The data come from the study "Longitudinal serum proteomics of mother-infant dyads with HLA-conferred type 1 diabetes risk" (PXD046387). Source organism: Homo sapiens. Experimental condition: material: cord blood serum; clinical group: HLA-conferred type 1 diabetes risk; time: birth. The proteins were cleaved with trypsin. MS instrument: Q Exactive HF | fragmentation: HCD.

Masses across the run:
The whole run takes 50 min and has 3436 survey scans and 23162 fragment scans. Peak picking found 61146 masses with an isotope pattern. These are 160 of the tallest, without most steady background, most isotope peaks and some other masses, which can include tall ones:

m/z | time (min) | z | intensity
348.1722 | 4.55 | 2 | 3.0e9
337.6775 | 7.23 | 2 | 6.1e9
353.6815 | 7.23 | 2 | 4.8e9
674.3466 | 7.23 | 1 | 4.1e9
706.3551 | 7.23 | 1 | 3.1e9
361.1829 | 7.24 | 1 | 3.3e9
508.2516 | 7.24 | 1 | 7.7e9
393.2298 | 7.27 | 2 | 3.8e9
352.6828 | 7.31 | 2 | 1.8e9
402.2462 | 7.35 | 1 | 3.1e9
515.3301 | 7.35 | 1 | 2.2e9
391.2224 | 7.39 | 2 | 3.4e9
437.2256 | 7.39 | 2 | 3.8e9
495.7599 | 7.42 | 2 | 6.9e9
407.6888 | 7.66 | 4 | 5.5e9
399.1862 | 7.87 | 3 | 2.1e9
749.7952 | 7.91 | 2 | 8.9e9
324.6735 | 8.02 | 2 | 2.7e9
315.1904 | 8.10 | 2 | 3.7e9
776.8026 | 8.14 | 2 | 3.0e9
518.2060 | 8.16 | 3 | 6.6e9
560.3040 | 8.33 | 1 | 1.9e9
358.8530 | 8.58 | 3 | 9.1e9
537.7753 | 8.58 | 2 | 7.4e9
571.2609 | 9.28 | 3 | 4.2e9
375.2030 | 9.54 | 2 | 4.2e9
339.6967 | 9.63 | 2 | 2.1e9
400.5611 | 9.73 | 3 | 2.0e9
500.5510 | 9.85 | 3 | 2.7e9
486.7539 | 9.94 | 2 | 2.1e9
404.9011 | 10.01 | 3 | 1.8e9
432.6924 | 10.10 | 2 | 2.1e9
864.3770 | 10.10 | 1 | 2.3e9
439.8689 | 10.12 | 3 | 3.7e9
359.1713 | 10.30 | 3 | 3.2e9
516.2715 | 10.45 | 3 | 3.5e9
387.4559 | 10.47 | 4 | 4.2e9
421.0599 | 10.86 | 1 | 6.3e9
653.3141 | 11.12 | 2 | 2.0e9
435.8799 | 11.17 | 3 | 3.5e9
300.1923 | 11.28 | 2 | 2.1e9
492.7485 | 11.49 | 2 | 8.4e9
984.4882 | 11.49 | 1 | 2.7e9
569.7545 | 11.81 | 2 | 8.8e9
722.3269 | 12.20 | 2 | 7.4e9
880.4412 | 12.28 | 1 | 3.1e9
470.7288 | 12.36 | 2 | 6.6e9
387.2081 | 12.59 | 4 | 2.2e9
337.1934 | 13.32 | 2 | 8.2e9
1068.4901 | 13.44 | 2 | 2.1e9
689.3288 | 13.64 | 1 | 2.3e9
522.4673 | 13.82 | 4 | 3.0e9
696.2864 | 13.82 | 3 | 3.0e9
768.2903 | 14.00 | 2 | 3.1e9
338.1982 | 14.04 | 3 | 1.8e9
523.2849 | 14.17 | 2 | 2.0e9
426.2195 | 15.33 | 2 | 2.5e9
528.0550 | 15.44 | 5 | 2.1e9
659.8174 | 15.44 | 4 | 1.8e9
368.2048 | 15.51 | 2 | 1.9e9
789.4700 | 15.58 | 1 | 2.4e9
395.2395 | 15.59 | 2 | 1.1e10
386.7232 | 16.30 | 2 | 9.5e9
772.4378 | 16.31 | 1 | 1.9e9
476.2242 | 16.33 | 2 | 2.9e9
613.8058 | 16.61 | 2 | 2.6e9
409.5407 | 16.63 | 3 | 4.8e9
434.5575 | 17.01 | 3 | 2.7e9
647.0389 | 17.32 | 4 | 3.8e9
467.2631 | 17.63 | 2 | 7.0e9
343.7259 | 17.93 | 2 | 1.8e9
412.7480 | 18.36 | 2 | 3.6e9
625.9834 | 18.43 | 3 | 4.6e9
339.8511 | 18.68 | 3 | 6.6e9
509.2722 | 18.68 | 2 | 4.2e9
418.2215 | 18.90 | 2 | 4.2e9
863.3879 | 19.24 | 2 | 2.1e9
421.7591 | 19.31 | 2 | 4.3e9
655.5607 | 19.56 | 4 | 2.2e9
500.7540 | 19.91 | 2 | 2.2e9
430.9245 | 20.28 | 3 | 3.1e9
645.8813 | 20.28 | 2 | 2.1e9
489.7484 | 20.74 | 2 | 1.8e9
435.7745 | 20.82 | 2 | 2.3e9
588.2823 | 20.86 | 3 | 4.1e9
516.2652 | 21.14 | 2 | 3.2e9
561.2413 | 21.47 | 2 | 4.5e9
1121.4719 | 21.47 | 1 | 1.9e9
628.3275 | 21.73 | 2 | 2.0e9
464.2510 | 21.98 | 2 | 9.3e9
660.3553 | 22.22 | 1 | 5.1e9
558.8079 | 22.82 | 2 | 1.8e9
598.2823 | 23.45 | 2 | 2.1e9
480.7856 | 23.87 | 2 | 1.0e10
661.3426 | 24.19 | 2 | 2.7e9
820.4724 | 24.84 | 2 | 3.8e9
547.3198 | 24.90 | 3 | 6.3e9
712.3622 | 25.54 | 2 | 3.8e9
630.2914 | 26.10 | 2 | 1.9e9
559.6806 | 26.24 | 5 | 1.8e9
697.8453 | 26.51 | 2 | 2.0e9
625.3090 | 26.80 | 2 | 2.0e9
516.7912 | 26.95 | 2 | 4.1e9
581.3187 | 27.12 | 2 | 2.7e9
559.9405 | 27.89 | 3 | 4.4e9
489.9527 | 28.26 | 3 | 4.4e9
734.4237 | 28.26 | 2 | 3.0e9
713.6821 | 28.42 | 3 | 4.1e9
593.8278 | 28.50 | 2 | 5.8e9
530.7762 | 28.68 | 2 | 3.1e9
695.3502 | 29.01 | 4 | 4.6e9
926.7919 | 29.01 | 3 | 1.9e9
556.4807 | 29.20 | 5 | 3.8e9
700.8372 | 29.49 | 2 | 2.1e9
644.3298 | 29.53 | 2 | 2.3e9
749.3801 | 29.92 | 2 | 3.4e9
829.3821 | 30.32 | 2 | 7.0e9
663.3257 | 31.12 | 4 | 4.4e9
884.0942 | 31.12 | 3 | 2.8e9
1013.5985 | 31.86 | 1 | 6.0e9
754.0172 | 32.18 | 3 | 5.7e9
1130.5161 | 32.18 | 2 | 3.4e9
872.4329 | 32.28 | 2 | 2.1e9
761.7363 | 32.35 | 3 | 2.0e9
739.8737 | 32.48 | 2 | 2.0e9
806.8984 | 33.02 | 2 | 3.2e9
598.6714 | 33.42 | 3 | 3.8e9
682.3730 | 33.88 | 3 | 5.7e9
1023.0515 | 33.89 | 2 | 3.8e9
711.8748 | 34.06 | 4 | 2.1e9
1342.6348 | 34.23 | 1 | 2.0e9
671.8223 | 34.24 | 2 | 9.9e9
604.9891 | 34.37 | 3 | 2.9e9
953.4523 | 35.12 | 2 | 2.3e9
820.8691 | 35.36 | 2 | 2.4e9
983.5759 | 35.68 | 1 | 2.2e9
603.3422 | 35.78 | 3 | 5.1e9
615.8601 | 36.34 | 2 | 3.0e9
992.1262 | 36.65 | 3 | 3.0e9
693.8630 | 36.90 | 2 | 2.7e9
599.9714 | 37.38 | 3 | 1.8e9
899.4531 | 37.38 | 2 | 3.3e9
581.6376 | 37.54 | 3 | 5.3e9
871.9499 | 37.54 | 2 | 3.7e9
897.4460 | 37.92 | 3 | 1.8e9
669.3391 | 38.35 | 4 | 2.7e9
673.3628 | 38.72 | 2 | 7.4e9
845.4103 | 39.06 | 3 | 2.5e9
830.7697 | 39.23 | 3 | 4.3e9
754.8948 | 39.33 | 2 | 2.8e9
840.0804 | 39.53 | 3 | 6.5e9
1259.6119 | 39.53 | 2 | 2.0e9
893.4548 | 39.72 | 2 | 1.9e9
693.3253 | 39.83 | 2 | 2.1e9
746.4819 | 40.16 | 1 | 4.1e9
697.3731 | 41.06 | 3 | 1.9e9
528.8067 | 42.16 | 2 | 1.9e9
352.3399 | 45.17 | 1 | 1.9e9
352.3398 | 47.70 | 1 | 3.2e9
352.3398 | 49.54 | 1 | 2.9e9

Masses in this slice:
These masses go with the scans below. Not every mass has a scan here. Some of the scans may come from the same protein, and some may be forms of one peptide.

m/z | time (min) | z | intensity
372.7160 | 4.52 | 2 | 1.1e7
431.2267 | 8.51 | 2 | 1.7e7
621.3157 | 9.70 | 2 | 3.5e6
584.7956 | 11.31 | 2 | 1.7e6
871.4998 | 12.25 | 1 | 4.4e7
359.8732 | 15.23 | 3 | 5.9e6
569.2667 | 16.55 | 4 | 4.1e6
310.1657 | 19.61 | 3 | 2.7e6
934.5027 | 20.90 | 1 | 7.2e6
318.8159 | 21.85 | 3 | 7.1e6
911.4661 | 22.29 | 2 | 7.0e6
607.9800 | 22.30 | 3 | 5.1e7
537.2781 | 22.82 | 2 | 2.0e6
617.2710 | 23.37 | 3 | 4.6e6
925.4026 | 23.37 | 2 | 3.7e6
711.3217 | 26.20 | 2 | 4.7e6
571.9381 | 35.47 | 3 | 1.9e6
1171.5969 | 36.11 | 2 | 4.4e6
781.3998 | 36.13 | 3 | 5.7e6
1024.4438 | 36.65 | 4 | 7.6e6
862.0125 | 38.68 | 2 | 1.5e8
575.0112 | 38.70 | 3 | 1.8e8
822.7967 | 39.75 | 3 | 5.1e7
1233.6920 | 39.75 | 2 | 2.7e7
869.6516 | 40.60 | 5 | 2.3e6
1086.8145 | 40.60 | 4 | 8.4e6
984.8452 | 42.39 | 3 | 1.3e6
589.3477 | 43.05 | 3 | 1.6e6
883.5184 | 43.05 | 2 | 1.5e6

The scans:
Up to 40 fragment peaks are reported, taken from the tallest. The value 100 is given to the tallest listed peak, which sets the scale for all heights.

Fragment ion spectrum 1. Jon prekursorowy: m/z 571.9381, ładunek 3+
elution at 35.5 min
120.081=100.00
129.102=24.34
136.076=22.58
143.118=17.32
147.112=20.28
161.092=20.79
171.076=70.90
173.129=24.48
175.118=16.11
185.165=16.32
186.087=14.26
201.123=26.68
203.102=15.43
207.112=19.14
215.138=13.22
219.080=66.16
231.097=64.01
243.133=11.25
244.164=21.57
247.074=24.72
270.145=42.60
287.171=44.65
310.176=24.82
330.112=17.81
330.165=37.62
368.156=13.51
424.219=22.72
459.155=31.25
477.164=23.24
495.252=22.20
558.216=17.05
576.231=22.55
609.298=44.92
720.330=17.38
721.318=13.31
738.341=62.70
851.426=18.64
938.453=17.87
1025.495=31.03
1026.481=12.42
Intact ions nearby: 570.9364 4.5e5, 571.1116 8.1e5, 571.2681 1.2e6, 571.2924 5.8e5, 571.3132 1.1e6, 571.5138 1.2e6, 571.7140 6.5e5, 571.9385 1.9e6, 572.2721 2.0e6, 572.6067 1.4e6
Possible sequences:
1. DMTEVISSLENANYK: very strong
Source protein: Complement C2 (C2, P06681)
Peak annotations: 219.080 -> a2, 231.097 -> int. TE, 738.341 -> y6, 609.298 -> y5, 330.165 -> int. TEV, 459.155 -> b4-H2O, 1025.495 -> y9, 201.123 -> int. IS, 310.176 -> y2, 247.074 -> b2, 173.129 -> int. IS-CO, 129.102 -> y1-H2O, 477.164 -> b4, 424.219 -> y3, 136.076 -> Y immonium, 576.231 -> b5, 495.252 -> y4, 147.112 -> y1, 851.426 -> y7, 938.453 -> y8, 330.112 -> b3-H2O, 720.330 -> y6-H2O, 558.216 -> b5-H2O, 203.102 -> int. TE-CO, 186.087 -> int. NA, 721.318 -> y6-NH3, 215.138 -> int. LE-CO, 243.133 -> int. LE

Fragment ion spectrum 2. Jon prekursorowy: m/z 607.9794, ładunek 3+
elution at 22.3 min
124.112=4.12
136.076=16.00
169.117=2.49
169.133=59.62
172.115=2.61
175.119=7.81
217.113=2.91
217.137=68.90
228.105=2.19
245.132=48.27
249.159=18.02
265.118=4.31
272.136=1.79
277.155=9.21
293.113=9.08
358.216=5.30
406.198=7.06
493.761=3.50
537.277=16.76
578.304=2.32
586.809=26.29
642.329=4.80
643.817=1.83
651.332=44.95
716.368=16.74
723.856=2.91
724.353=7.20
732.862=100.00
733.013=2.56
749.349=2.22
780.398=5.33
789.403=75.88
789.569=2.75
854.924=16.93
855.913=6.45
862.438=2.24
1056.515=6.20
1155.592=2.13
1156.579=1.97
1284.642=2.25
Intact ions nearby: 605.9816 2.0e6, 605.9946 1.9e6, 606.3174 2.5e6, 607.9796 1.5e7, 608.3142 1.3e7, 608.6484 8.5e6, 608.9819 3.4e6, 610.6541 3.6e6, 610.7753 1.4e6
Possible sequences:
1. LMIYEVSNRPSGVSNR: very strong
Source protein: Immunoglobulin lambda variable 2-14 (IGLV2-14, P01704)
Peak annotations: 732.862 -> y13 2+, 789.403 -> y14 2+, 217.137 -> a2, 245.132 -> b2, 651.332 -> y12 2+, 586.809 -> y11 2+, 249.159 -> int. IY-CO, 854.924 -> y15 2+, 537.277 -> y10 2+, 716.368 -> y7, 136.076 -> Y immonium, 277.155 -> int. IY, 293.113 -> int. YE, 175.119 -> y1, 724.353 -> y13-NH3 2+, 406.198 -> int. IYE, 1056.515 -> y10-NH3, 780.398 -> y14-H2O 2+, 358.216 -> b3, 642.329 -> y12-H2O 2+, 265.118 -> int. YE-CO, 493.761 -> y9 2+, 723.856 -> y13-H2O 2+, 1284.642 -> y12-NH3, 1155.592 -> y11-NH3, 272.136 -> y2-NH3

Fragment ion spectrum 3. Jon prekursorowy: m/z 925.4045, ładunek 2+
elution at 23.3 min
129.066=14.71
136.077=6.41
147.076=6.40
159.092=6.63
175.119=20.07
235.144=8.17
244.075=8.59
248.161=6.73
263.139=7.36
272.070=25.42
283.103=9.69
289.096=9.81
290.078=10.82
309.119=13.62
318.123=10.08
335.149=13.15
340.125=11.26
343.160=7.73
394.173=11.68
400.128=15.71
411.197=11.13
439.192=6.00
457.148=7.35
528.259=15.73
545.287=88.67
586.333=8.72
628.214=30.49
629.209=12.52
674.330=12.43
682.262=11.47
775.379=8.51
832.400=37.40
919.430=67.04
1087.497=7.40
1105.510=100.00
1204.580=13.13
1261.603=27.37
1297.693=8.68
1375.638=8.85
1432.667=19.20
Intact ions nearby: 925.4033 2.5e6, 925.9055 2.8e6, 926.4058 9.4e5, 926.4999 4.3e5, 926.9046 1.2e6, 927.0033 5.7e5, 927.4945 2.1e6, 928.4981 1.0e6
Possible sequences:
1. EC(cam)QGNGVWSGTEPIC(cam)R: very strong
Source protein: Complement C2 (C2, P06681)
Peak annotations: 1105.510 -> y9, 545.287 -> y4, 919.430 -> y8, 832.400 -> y7, 628.214 -> b6-H2O, 1261.603 -> y11, 272.070 -> b2-H2O, 175.119 -> y1, 1432.667 -> y13, 528.259 -> y4-NH3, 400.128 -> b3-H2O, 335.149 -> y2, 1204.580 -> y10, 674.330 -> y5, 290.078 -> b2, 318.123 -> y2-NH3, 289.096 -> int. C(cam)Q, 1375.638 -> y12, 775.379 -> y6, 1087.497 -> y9-H2O, 457.148 -> b4-H2O, 159.092 -> W immonium

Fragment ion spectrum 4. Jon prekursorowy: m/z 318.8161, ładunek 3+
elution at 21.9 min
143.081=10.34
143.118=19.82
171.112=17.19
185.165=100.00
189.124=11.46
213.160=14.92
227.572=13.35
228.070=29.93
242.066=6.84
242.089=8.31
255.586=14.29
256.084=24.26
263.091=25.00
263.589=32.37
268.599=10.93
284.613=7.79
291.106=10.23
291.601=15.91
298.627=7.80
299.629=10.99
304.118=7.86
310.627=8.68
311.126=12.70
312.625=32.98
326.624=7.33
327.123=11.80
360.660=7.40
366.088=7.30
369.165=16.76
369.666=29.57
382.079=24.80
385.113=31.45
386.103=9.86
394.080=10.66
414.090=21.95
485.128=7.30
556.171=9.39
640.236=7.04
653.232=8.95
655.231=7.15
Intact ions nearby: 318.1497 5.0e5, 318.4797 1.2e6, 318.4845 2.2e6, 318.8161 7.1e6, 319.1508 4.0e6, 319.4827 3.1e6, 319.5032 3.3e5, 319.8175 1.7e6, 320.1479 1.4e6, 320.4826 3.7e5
Possible sequences: unidentified

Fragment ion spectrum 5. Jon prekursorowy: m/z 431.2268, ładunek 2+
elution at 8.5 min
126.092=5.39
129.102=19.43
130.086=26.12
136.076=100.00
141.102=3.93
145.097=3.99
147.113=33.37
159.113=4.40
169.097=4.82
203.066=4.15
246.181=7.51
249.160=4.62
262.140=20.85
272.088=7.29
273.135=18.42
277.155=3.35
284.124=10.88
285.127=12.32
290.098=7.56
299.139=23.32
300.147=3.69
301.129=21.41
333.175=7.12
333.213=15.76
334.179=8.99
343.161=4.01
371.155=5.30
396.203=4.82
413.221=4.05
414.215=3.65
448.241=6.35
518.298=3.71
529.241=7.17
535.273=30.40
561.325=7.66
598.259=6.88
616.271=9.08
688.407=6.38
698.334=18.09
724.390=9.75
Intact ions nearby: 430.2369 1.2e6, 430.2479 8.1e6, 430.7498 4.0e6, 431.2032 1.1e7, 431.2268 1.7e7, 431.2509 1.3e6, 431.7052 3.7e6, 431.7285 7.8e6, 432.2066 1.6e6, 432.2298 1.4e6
Possible sequences:
1. YHDLSVK: weak
2. YHLDSVK: very weak
Source protein: FERM and PDZ domain-containing protein 1 (FRMPD1, Q5SYB0), if the peptide is right
Peak annotations for the first candidate: 136.076 -> Y immonium, 147.113 -> y1, 130.086 -> y1-NH3, 301.129 -> b2, 129.102 -> y1-H2O, 273.135 -> a2, 333.213 -> y3, 616.271 -> b5, 561.325 -> y5, 246.181 -> y2, 529.241 -> b4, 598.259 -> b5-H2O

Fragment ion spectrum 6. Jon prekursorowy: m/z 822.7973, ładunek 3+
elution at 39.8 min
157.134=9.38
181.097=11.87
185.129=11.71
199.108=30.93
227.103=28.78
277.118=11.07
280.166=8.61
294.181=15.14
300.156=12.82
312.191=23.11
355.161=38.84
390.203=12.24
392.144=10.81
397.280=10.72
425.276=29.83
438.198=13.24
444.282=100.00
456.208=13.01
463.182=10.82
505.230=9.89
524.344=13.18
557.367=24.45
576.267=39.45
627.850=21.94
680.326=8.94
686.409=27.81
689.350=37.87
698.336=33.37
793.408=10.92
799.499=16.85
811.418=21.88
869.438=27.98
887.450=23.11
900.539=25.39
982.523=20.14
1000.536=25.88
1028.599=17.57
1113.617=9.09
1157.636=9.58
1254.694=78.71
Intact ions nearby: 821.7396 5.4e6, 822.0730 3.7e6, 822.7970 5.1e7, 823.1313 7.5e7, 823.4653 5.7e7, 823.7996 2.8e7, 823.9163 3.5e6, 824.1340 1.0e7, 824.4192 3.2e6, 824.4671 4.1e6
Possible sequences:
1. IADFELPTIIVPEQTIEIPSIK: very strong
Source protein: Apolipoprotein B-100 (APOB, P04114)
Peak annotations: 444.282 -> y4, 1254.694 -> y11, 576.267 -> b5, 355.161 -> int. PEQ, 689.350 -> b6, 698.336 -> int. PEQTIE, 199.108 -> int. PT, 425.276 -> int. LPTI, 227.103 -> int. PE, 869.438 -> b8-H2O, 686.409 -> y6, 1000.536 -> b9, 900.539 -> y8, 557.367 -> y5, 312.191 -> int. LPT, 887.450 -> b8, 627.850 -> y11 2+, 982.523 -> b9-H2O, 1028.599 -> y9, 799.499 -> y7, 294.181 -> int. LPT-H2O, 524.344 -> int. PTIIV, 456.208 -> int. PEQT, 300.156 -> b3, 390.203 -> int. FEL, 181.097 -> int. PT-H2O, 185.129 -> b2, 277.118 -> int. FE, 463.182 -> int. ADFE, 392.144 -> int. DFE, 505.230 -> int. DFEL, 1157.636 -> y10, 157.134 -> a2, 1113.617 -> b10

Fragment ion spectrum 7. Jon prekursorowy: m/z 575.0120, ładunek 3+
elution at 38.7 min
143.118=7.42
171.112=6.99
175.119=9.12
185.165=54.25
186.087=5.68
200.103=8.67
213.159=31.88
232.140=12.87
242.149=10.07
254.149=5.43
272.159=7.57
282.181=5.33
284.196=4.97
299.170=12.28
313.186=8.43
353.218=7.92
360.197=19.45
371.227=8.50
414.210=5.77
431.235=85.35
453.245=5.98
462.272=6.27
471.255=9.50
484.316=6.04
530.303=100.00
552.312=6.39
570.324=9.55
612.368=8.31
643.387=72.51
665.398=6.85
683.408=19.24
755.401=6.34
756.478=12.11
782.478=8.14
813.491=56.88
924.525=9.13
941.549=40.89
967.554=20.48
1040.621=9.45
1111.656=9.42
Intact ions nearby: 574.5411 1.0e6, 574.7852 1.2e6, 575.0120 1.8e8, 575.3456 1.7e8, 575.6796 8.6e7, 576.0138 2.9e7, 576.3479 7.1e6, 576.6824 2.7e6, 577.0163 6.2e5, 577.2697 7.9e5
Possible sequences:
1. VLSALQAVQGLLVAQGR: very strong
Source protein: Angiotensinogen (AGT, P01019)
Peak annotations: 530.303 -> y5, 431.235 -> y4, 643.387 -> y6, 813.491 -> y8, 185.165 -> a2, 941.549 -> y9, 213.159 -> b2, 967.554 -> b10, 360.197 -> y3, 683.408 -> b7, 232.140 -> y2, 299.170 -> int. QAV, 756.478 -> y7, 242.149 -> int. LQ, 1040.621 -> y10, 1111.656 -> y11, 924.525 -> y9-NH3, 175.119 -> y1, 200.103 -> int. QA, 371.227 -> b4, 313.186 -> int. ALQ, 612.368 -> b6, 782.478 -> b8, 353.218 -> b4-H2O, 272.159 -> int. LSA, 143.118 -> int. AV-CO, 171.112 -> int. AV, 665.398 -> b7-H2O, 484.316 -> b5, 414.210 -> y4-NH3, 186.087 -> int. QG, 254.149 -> int. LSA-H2O, 282.181 -> b3-H2O, 284.196 -> int. GLL

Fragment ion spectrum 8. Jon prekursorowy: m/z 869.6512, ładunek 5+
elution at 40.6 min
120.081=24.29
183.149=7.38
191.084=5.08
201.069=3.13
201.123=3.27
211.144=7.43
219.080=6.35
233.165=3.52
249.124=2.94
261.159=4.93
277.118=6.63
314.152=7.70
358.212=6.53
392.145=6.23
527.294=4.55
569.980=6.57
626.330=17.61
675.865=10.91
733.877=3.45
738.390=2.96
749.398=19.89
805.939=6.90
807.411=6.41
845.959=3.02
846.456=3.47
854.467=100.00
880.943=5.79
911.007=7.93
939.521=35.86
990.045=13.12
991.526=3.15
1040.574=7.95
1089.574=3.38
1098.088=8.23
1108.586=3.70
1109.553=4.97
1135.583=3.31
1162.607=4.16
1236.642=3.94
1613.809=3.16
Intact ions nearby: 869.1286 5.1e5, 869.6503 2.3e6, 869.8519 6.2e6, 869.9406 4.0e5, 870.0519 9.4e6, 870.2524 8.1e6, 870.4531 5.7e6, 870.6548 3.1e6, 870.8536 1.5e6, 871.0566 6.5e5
Possible sequences:
1. MSLSSFSVNRPFLFFIFEDTTGLPLFVGSVRNPNPSAPR: strong
Source protein: Alpha-2-antiplasmin (SERPINF2, P08697)
Peak annotations: 854.467 -> y16 2+, 939.521 -> y18 2+, 120.081 -> F immonium, 749.398 -> y14 2+, 626.330 -> y12 2+, 990.045 -> y19 2+, 675.865 -> y13 2+, 1098.088 -> y21 2+, 1040.574 -> y20 2+, 911.007 -> y17 2+, 314.152 -> b3-H2O, 211.144 -> int. LP, 183.149 -> int. LP-CO, 805.939 -> y15 2+, 277.118 -> int. FE, 569.980 -> y16 3+, 358.212 -> int. PFL, 807.411 -> b14 2+, 219.080 -> b2, 392.145 -> int. FED, 880.943 -> b15 2+, 191.084 -> a2, 261.159 -> int. FL, 527.294 -> y5, 1162.607 -> y22 2+, 233.165 -> int. FL-CO, 846.456 -> y16-NH3 2+ M+1, 733.877 -> b13 2+, 201.123 -> int. SL, 1613.809 -> b14, 201.069 -> b2-H2O, 845.959 -> y16-NH3 2+, 738.390 -> y7, 249.124 -> int. FE-CO

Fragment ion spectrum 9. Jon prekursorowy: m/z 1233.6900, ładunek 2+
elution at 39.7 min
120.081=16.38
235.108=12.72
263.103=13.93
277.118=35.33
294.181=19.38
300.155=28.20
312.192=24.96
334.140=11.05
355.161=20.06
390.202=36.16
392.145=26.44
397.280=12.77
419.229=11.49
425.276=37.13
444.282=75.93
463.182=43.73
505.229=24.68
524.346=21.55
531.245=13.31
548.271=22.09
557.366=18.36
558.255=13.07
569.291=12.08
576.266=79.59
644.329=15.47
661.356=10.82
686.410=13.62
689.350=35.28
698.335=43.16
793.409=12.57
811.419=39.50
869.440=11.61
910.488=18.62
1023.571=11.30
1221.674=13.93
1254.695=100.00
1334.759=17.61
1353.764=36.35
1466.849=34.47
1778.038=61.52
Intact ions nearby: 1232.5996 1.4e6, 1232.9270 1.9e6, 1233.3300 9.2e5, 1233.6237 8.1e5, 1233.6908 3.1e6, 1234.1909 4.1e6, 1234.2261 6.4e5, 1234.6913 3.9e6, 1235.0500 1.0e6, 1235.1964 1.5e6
The same neutral mass as scan 6, at another charge and at about the same time. Shared peaks include that scan's b3, b5, b6, y4, y5, y6 and y11.
Possible sequences:
1. IADFELPTIIVPEQTIEIPSIK: strong
Source protein: Apolipoprotein B-100 (APOB, P04114)
Peak annotations: 1254.695 -> y11, 576.266 -> b5, 444.282 -> y4, 1778.038 -> y16, 463.182 -> int. ADFE, 698.335 -> int. PEQTIE, 425.276 -> int. LPTI, 1353.764 -> y12, 390.202 -> int. FEL, 277.118 -> int. FE, 689.350 -> b6, 1466.849 -> y13, 300.155 -> b3, 392.145 -> int. DFE, 312.192 -> int. LPT, 505.229 -> int. DFEL, 548.271 -> a5, 524.346 -> int. PTIIV, 355.161 -> int. PEQ, 294.181 -> int. LPT-H2O, 557.366 -> y5, 120.081 -> F immonium, 263.103 -> int. DF, 686.410 -> y6, 558.255 -> b5-H2O, 235.108 -> int. DF-CO, 569.291 -> int. PEQTI, 869.440 -> b8-H2O, 334.140 -> int. ADF, 661.356 -> a6

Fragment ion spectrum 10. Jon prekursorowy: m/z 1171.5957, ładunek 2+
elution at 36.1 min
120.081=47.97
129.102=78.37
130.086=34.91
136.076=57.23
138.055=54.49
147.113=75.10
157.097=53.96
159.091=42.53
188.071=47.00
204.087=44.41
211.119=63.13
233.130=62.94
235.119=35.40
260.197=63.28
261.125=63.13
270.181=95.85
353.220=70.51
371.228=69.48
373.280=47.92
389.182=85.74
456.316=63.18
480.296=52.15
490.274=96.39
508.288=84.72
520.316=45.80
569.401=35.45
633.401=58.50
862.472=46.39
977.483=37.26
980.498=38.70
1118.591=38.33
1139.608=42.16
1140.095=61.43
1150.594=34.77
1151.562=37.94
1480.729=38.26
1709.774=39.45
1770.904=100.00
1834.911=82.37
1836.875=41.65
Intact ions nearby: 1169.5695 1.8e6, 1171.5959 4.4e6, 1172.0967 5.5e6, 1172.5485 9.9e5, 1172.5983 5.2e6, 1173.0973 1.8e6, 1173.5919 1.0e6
Possible sequences:
1. (carb)-IITHPNFNGNTLDNDIM(ox)LIK: strong
Source protein: Trypsin (P00761, Sus scrofa), a common contaminant
Peak annotations: 1770.904 -> y16-CH4SO, 490.274 -> b4-H2O, 270.181 -> b2, 508.288 -> b4, 1834.911 -> y16, 129.102 -> a1, 147.113 -> y1, 353.220 -> b3-H2O, 371.228 -> b3, 260.197 -> y2, 456.316 -> y4-CH4SO, 261.125 -> int. IM(ox), 233.130 -> int. IM(ox)-CO, 633.401 -> y5, 157.097 -> b1, 480.296 -> a4, 120.081 -> F immonium, 373.280 -> y3, 862.472 -> y7, 520.316 -> y4, 1709.774 -> b15, 980.498 -> b8, 1480.729 -> b13, 1151.562 -> b10, 569.401 -> y5-CH4SO, 235.119 -> int. HP, 130.086 -> y1-NH3

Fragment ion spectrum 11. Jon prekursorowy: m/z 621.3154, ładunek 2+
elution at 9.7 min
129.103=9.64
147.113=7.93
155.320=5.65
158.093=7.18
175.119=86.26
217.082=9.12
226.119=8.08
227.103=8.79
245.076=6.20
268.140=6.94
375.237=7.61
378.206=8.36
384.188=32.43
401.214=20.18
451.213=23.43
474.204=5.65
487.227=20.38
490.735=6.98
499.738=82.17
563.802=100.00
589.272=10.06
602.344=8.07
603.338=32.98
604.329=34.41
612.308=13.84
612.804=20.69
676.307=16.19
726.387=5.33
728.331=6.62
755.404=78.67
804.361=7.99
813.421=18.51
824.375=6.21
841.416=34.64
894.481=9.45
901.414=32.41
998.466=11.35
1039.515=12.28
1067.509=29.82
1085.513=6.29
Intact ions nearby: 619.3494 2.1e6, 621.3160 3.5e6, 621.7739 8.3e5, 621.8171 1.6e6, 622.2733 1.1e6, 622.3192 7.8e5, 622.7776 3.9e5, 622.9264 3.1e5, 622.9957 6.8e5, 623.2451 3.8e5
Possible sequences: no reliable match

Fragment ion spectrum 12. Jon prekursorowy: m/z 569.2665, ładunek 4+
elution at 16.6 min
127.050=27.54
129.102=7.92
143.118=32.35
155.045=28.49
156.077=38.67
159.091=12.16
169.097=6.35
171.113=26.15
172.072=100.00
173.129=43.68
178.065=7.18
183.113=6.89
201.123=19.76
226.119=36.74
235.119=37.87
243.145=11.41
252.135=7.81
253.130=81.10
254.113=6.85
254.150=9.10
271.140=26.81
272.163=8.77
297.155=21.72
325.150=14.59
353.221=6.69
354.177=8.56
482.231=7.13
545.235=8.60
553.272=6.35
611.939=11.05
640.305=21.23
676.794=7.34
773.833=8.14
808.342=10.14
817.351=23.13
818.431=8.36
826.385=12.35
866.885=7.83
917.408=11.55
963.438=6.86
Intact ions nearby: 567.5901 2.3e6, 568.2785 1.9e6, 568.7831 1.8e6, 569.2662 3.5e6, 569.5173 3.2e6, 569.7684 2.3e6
Possible sequences:
1. GNVAVTVSGHTC(cam)QHWSAQTPH: very strong
Source protein: Plasminogen (PLG, P00747)
Peak annotations: 172.072 -> b2, 253.130 -> y2, 173.129 -> int. VT-CO, 156.077 -> y1, 235.119 -> y2-H2O, 143.118 -> int. VA-CO, 155.045 -> b2-NH3, 271.140 -> b3, 171.113 -> int. VA, 817.351 -> y14 2+, 640.305 -> y6, 201.123 -> int. VT, 325.150 -> b4-NH3, 826.385 -> y7, 159.091 -> W immonium, 917.408 -> y16 2+, 243.145 -> a3, 611.939 -> y16 3+, 808.342 -> y14-H2O 2+, 545.235 -> y14 3+, 354.177 -> y3, 773.833 -> y13 2+, 866.885 -> y15 2+, 676.794 -> y11 2+, 482.231 -> y4, 183.113 -> int. VT-H2O, 963.438 -> y8, 254.113 -> b3-NH3, 553.272 -> y5

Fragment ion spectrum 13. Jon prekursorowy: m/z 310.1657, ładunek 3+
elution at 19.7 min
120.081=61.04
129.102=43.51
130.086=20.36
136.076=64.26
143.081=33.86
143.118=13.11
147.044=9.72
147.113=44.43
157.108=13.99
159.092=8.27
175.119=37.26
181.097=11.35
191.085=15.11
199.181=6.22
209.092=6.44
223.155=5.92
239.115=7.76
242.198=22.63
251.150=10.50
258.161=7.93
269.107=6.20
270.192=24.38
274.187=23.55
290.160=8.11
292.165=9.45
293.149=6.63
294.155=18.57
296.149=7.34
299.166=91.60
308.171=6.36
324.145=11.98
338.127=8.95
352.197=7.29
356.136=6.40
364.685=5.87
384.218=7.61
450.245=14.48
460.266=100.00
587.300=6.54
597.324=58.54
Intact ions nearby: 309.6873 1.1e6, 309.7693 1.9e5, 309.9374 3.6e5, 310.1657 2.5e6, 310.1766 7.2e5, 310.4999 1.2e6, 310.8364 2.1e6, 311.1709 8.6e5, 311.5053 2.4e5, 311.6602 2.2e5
Possible sequences:
1. LSMHWVR: very strong
Source protein: Immunoglobulin heavy variable 1-24 (IGHV1-24, A0A0C4DH33)
Peak annotations: 460.266 -> y3, 299.166 -> y4 2+, 597.324 -> y4, 175.119 -> y1, 274.187 -> y2, 157.108 -> y1-H2O, 338.127 -> int. SMH-H2O, 159.092 -> W immonium, 356.136 -> int. SMH, 364.685 -> y5 2+

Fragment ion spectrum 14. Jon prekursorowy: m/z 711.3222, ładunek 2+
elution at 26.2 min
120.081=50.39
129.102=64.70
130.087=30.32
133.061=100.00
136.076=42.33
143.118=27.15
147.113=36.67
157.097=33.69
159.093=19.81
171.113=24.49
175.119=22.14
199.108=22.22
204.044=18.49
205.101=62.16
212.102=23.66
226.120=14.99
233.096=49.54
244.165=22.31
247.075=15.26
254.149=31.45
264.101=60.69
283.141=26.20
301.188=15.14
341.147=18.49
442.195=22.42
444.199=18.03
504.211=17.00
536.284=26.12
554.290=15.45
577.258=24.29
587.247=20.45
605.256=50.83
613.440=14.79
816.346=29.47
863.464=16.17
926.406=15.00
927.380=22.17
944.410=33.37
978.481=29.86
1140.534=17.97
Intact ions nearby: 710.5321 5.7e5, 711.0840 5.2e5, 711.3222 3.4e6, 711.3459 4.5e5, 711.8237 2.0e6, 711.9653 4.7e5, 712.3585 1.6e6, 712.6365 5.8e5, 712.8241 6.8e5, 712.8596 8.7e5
Possible sequences:
1. TPENYPNAGLTMN: very strong
Source protein: Plasminogen (PLG, P00747)
Peak annotations: 133.061 -> y1, 264.101 -> y2, 605.256 -> b5, 136.076 -> Y immonium, 944.410 -> b9, 816.346 -> b7, 283.141 -> int. PNA, 171.113 -> a2, 577.258 -> a5, 442.195 -> b4, 199.108 -> b2, 927.380 -> b9-NH3, 587.247 -> b5-H2O, 341.147 -> int. PEN, 1140.534 -> b11-H2O, 504.211 -> int. PENY, 554.290 -> int. PNAGLT, 247.075 -> y2-NH3, 926.406 -> b9-H2O

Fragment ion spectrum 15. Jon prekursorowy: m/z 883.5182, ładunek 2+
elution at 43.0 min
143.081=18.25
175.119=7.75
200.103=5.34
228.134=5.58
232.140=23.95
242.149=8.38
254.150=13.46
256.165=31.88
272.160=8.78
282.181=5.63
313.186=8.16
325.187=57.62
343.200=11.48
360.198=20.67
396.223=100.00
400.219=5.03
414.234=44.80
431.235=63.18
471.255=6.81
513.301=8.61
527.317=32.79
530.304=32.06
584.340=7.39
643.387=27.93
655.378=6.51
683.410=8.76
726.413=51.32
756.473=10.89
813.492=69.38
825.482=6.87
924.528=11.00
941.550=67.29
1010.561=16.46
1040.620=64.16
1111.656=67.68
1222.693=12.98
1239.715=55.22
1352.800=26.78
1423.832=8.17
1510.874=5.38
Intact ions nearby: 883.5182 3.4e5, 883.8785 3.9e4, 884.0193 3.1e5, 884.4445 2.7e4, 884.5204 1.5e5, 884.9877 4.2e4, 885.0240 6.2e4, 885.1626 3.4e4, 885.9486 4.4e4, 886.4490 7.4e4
Against scan 7, this peptide measures about 43.01 Da heavier. The peaks in common include scan 7's y4, y5, y6, y7, y8, y9, y10 and y11. Moved by the same mass: that scan's b2 to 256.165, b4 to 414.234, b5 to 527.317, b6 to 655.378, b7 to 726.413.
Possible sequences:
1. (carb)-VLSALQAVQGLLVAQGR: strong
Source protein: Angiotensinogen (AGT, P01019)
Peak annotations: 396.223 -> b4-H2O, 813.492 -> y8, 1111.656 -> y11, 941.550 -> y9, 1040.620 -> y10, 431.235 -> y4, 325.187 -> b3-H2O, 1239.715 -> y12, 726.413 -> b7, 414.234 -> b4, 527.317 -> b5, 530.304 -> y5, 256.165 -> b2, 643.387 -> y6, 1352.800 -> y13, 232.140 -> y2, 360.198 -> y3, 143.081 -> b1, 1010.561 -> b10, 254.150 -> int. LSA-H2O, 1222.693 -> y12-NH3, 343.200 -> b3, 924.528 -> y9-NH3, 756.473 -> y7, 272.160 -> int. LSA, 242.149 -> int. LQ, 1423.832 -> y14, 313.186 -> int. ALQ, 175.119 -> y1, 825.482 -> b8, 655.378 -> b6, 228.134 -> int. VQ, 1510.874 -> y15, 200.103 -> int. QA, 400.219 -> int. SALQ

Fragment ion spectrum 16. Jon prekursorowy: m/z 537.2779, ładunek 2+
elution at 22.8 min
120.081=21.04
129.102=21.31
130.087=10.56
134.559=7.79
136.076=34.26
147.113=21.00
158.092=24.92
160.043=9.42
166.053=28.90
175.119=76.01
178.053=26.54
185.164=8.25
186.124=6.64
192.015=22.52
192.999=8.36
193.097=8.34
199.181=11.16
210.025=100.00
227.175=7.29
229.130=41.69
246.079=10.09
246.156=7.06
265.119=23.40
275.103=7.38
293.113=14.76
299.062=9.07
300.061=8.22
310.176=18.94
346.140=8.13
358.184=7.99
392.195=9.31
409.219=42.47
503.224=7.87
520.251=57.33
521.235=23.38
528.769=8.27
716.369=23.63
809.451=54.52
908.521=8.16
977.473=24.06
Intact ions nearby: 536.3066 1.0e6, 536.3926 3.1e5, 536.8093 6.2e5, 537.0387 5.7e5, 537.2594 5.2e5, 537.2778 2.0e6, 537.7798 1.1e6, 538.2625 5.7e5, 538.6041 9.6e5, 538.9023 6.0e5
Possible sequences:
1. SNRPSGVSNR: weak
Source protein: Immunoglobulin lambda variable 2-14 (IGLV2-14, P01704), if the peptide is right
Peak annotations: 175.119 -> y1, 158.092 -> y1-NH3, 716.369 -> y7, 528.769 -> parent-NH3 2+, 358.184 -> b3

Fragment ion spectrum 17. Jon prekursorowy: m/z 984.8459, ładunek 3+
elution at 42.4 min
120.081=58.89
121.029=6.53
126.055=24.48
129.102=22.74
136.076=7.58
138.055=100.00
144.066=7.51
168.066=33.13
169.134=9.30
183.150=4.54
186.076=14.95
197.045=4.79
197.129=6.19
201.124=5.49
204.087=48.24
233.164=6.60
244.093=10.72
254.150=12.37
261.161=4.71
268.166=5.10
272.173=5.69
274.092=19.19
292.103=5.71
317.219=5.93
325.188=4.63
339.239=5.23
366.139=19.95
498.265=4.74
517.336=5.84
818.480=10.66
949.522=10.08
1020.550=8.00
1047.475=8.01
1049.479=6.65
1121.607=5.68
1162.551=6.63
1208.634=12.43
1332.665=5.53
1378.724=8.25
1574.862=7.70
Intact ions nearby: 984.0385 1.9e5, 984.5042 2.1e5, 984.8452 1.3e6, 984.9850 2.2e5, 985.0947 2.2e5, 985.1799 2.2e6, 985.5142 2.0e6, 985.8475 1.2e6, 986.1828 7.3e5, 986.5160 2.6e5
Possible sequences:
1. DQVNTFDNIFIAPVGISTAMGMISLGLK: strong
Source protein: Heparin cofactor 2 (SERPIND1, P05546)
Peak annotations: 120.081 -> F immonium, 129.102 -> y1-H2O, 1208.634 -> y12, 254.150 -> int. PVG, 244.093 -> b2, 818.480 -> y8, 949.522 -> y9, 1047.475 -> b9, 1020.550 -> y10, 1574.862 -> y16, 317.219 -> y3, 517.336 -> y5, 1121.607 -> y11, 268.166 -> int. APV, 325.188 -> int. APVG

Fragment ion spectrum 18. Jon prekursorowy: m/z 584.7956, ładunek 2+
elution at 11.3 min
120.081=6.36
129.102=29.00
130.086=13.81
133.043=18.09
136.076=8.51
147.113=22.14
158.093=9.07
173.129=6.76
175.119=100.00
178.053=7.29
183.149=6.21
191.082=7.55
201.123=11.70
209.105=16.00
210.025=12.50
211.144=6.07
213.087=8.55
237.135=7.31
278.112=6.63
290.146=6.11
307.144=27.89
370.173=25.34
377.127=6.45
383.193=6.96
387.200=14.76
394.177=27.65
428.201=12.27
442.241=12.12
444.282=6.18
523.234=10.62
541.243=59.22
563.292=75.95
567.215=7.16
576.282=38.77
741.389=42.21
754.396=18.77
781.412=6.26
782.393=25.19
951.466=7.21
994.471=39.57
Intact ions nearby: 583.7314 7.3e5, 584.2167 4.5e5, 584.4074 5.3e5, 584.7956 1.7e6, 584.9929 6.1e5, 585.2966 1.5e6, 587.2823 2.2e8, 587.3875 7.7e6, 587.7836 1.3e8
Possible sequences:
1. (carb)-NNRPSGIPDR: very weak
Source protein: Immunoglobulin lambda variable 3-19 (IGLV3-19, P01714), if the peptide is right
Peak annotations: 175.119 -> y1, 741.389 -> y7, 994.471 -> b9, 576.282 -> parent-NH3 2+, 370.173 -> y3-NH3, 782.393 -> b7, 754.396 -> a7, 387.200 -> y3, 428.201 -> b3, 158.093 -> y1-NH3, 213.087 -> int. PD, 383.193 -> int. GIPD, 183.149 -> int. IP-CO, 290.146 -> y2, 211.144 -> int. IP

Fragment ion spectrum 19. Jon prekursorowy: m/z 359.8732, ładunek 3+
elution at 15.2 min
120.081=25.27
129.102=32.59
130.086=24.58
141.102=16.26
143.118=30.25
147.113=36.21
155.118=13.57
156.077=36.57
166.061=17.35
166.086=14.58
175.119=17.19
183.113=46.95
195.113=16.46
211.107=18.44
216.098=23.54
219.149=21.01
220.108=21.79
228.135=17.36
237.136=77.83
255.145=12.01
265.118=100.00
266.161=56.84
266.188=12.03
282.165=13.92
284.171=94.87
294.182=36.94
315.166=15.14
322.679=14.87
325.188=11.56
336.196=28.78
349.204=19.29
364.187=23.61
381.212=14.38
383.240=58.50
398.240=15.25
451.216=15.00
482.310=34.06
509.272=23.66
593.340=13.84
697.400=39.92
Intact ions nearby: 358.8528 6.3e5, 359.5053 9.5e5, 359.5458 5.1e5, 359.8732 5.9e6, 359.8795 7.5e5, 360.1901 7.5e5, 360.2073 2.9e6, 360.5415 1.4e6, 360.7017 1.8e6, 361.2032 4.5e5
Possible sequences:
1. N(-nh3)LAVSQVVHK: moderate
Source protein: Alpha-1-antichymotrypsin (SERPINA3, P01011), if the peptide is right
Peak annotations: 265.118 -> b3-NH3, 284.171 -> y2, 237.136 -> int. VH, 383.240 -> y3, 266.161 -> y2-H2O, 183.113 -> a2, 697.400 -> y6, 147.113 -> y1, 482.310 -> y4, 129.102 -> y1-H2O, 130.086 -> y1-NH3, 364.187 -> b4-NH3, 216.098 -> int. SQ, 349.204 -> y6 2+, 211.107 -> b2, 228.135 -> int. QV, 315.166 -> int. VSQ, 451.216 -> b5-NH3, 381.212 -> b4, 593.340 -> y5-NH3

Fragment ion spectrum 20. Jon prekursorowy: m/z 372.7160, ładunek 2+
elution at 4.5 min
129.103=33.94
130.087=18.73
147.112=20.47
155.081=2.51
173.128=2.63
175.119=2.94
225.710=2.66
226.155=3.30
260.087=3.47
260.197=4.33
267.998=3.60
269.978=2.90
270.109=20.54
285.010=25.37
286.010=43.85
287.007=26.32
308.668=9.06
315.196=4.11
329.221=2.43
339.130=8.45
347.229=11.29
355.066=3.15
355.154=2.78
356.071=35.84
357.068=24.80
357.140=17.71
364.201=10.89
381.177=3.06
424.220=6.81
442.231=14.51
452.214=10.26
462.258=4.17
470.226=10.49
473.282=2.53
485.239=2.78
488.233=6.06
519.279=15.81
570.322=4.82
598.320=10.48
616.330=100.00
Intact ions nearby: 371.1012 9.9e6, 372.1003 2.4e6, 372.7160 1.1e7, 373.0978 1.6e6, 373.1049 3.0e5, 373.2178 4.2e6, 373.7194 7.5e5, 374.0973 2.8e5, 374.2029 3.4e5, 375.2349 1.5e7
Possible sequences:
1. KPDGTVK: moderate
Peak annotations: 616.330 -> y6, 129.103 -> y1-H2O, 270.109 -> int. PDG, 147.112 -> y1, 130.087 -> y1-NH3, 519.279 -> y5, 347.229 -> y3, 364.201 -> parent-NH3 2+, 470.226 -> int. PDGTV, 598.320 -> b6, 308.668 -> y6 2+, 570.322 -> a6, 226.155 -> b2, 381.177 -> b4-NH3, 329.221 -> y3-H2O

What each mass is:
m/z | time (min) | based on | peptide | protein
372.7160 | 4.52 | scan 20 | KPDGTVK (uncertain) | -
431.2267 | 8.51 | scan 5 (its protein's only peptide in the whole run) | YHDLSVK (uncertain) | FRMPD1, if the peptide is right (rests on one peptide)
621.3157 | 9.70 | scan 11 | unlabelled | -
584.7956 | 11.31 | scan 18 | (carb)-NNRPSGIPDR (only a guess) | IGLV3-19, if the peptide is right
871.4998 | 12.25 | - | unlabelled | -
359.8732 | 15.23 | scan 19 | N(-nh3)LAVSQVVHK (uncertain) | SERPINA3, if the peptide is right
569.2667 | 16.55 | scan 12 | GNVAVTVSGHTC(cam)QHWSAQTPH | PLG
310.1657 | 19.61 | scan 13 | LSMHWVR | IGHV1-24
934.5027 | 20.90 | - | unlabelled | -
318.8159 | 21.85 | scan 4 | unlabelled | -
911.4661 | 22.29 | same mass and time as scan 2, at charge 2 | LMIYEVSNRPSGVSNR | IGLV2-14
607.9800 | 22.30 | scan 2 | LMIYEVSNRPSGVSNR | IGLV2-14
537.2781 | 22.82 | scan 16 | SNRPSGVSNR (only a guess) | IGLV2-14, if the peptide is right
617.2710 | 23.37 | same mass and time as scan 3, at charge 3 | EC(cam)QGNGVWSGTEPIC(cam)R | C2
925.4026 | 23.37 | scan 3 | EC(cam)QGNGVWSGTEPIC(cam)R | C2
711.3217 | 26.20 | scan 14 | TPENYPNAGLTMN | PLG
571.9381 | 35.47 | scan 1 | DMTEVISSLENANYK | C2
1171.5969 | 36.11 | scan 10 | (carb)-IITHPNFNGNTLDNDIM(ox)LIK | Trypsin (P00761) of Sus scrofa, a contaminant
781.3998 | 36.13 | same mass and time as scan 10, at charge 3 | (carb)-IITHPNFNGNTLDNDIM(ox)LIK | Trypsin (P00761) of Sus scrofa, a contaminant
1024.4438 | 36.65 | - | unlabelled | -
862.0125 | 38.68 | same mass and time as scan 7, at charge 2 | VLSALQAVQGLLVAQGR | AGT
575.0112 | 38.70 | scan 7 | VLSALQAVQGLLVAQGR | AGT
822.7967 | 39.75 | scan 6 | IADFELPTIIVPEQTIEIPSIK | APOB
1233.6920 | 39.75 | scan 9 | IADFELPTIIVPEQTIEIPSIK | APOB
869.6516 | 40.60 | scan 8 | MSLSSFSVNRPFLFFIFEDTTGLPLFVGSVRNPNPSAPR | SERPINF2
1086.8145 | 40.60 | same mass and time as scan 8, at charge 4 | MSLSSFSVNRPFLFFIFEDTTGLPLFVGSVRNPNPSAPR | SERPINF2
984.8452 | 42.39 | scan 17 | DQVNTFDNIFIAPVGISTAMGMISLGLK | SERPIND1
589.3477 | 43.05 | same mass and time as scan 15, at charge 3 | (carb)-VLSALQAVQGLLVAQGR | AGT
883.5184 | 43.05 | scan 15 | (carb)-VLSALQAVQGLLVAQGR | AGT

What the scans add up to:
- Scans 1 and 3: 2 peptides of Complement C2 (C2, P06681). These scans cover residues 190-205 and 315-329 of its 752 residues.
- Scans 12 and 14: 2 peptides of Plasminogen (PLG, P00747). These scans cover residues 285-305 and 412-424 of its 810 residues.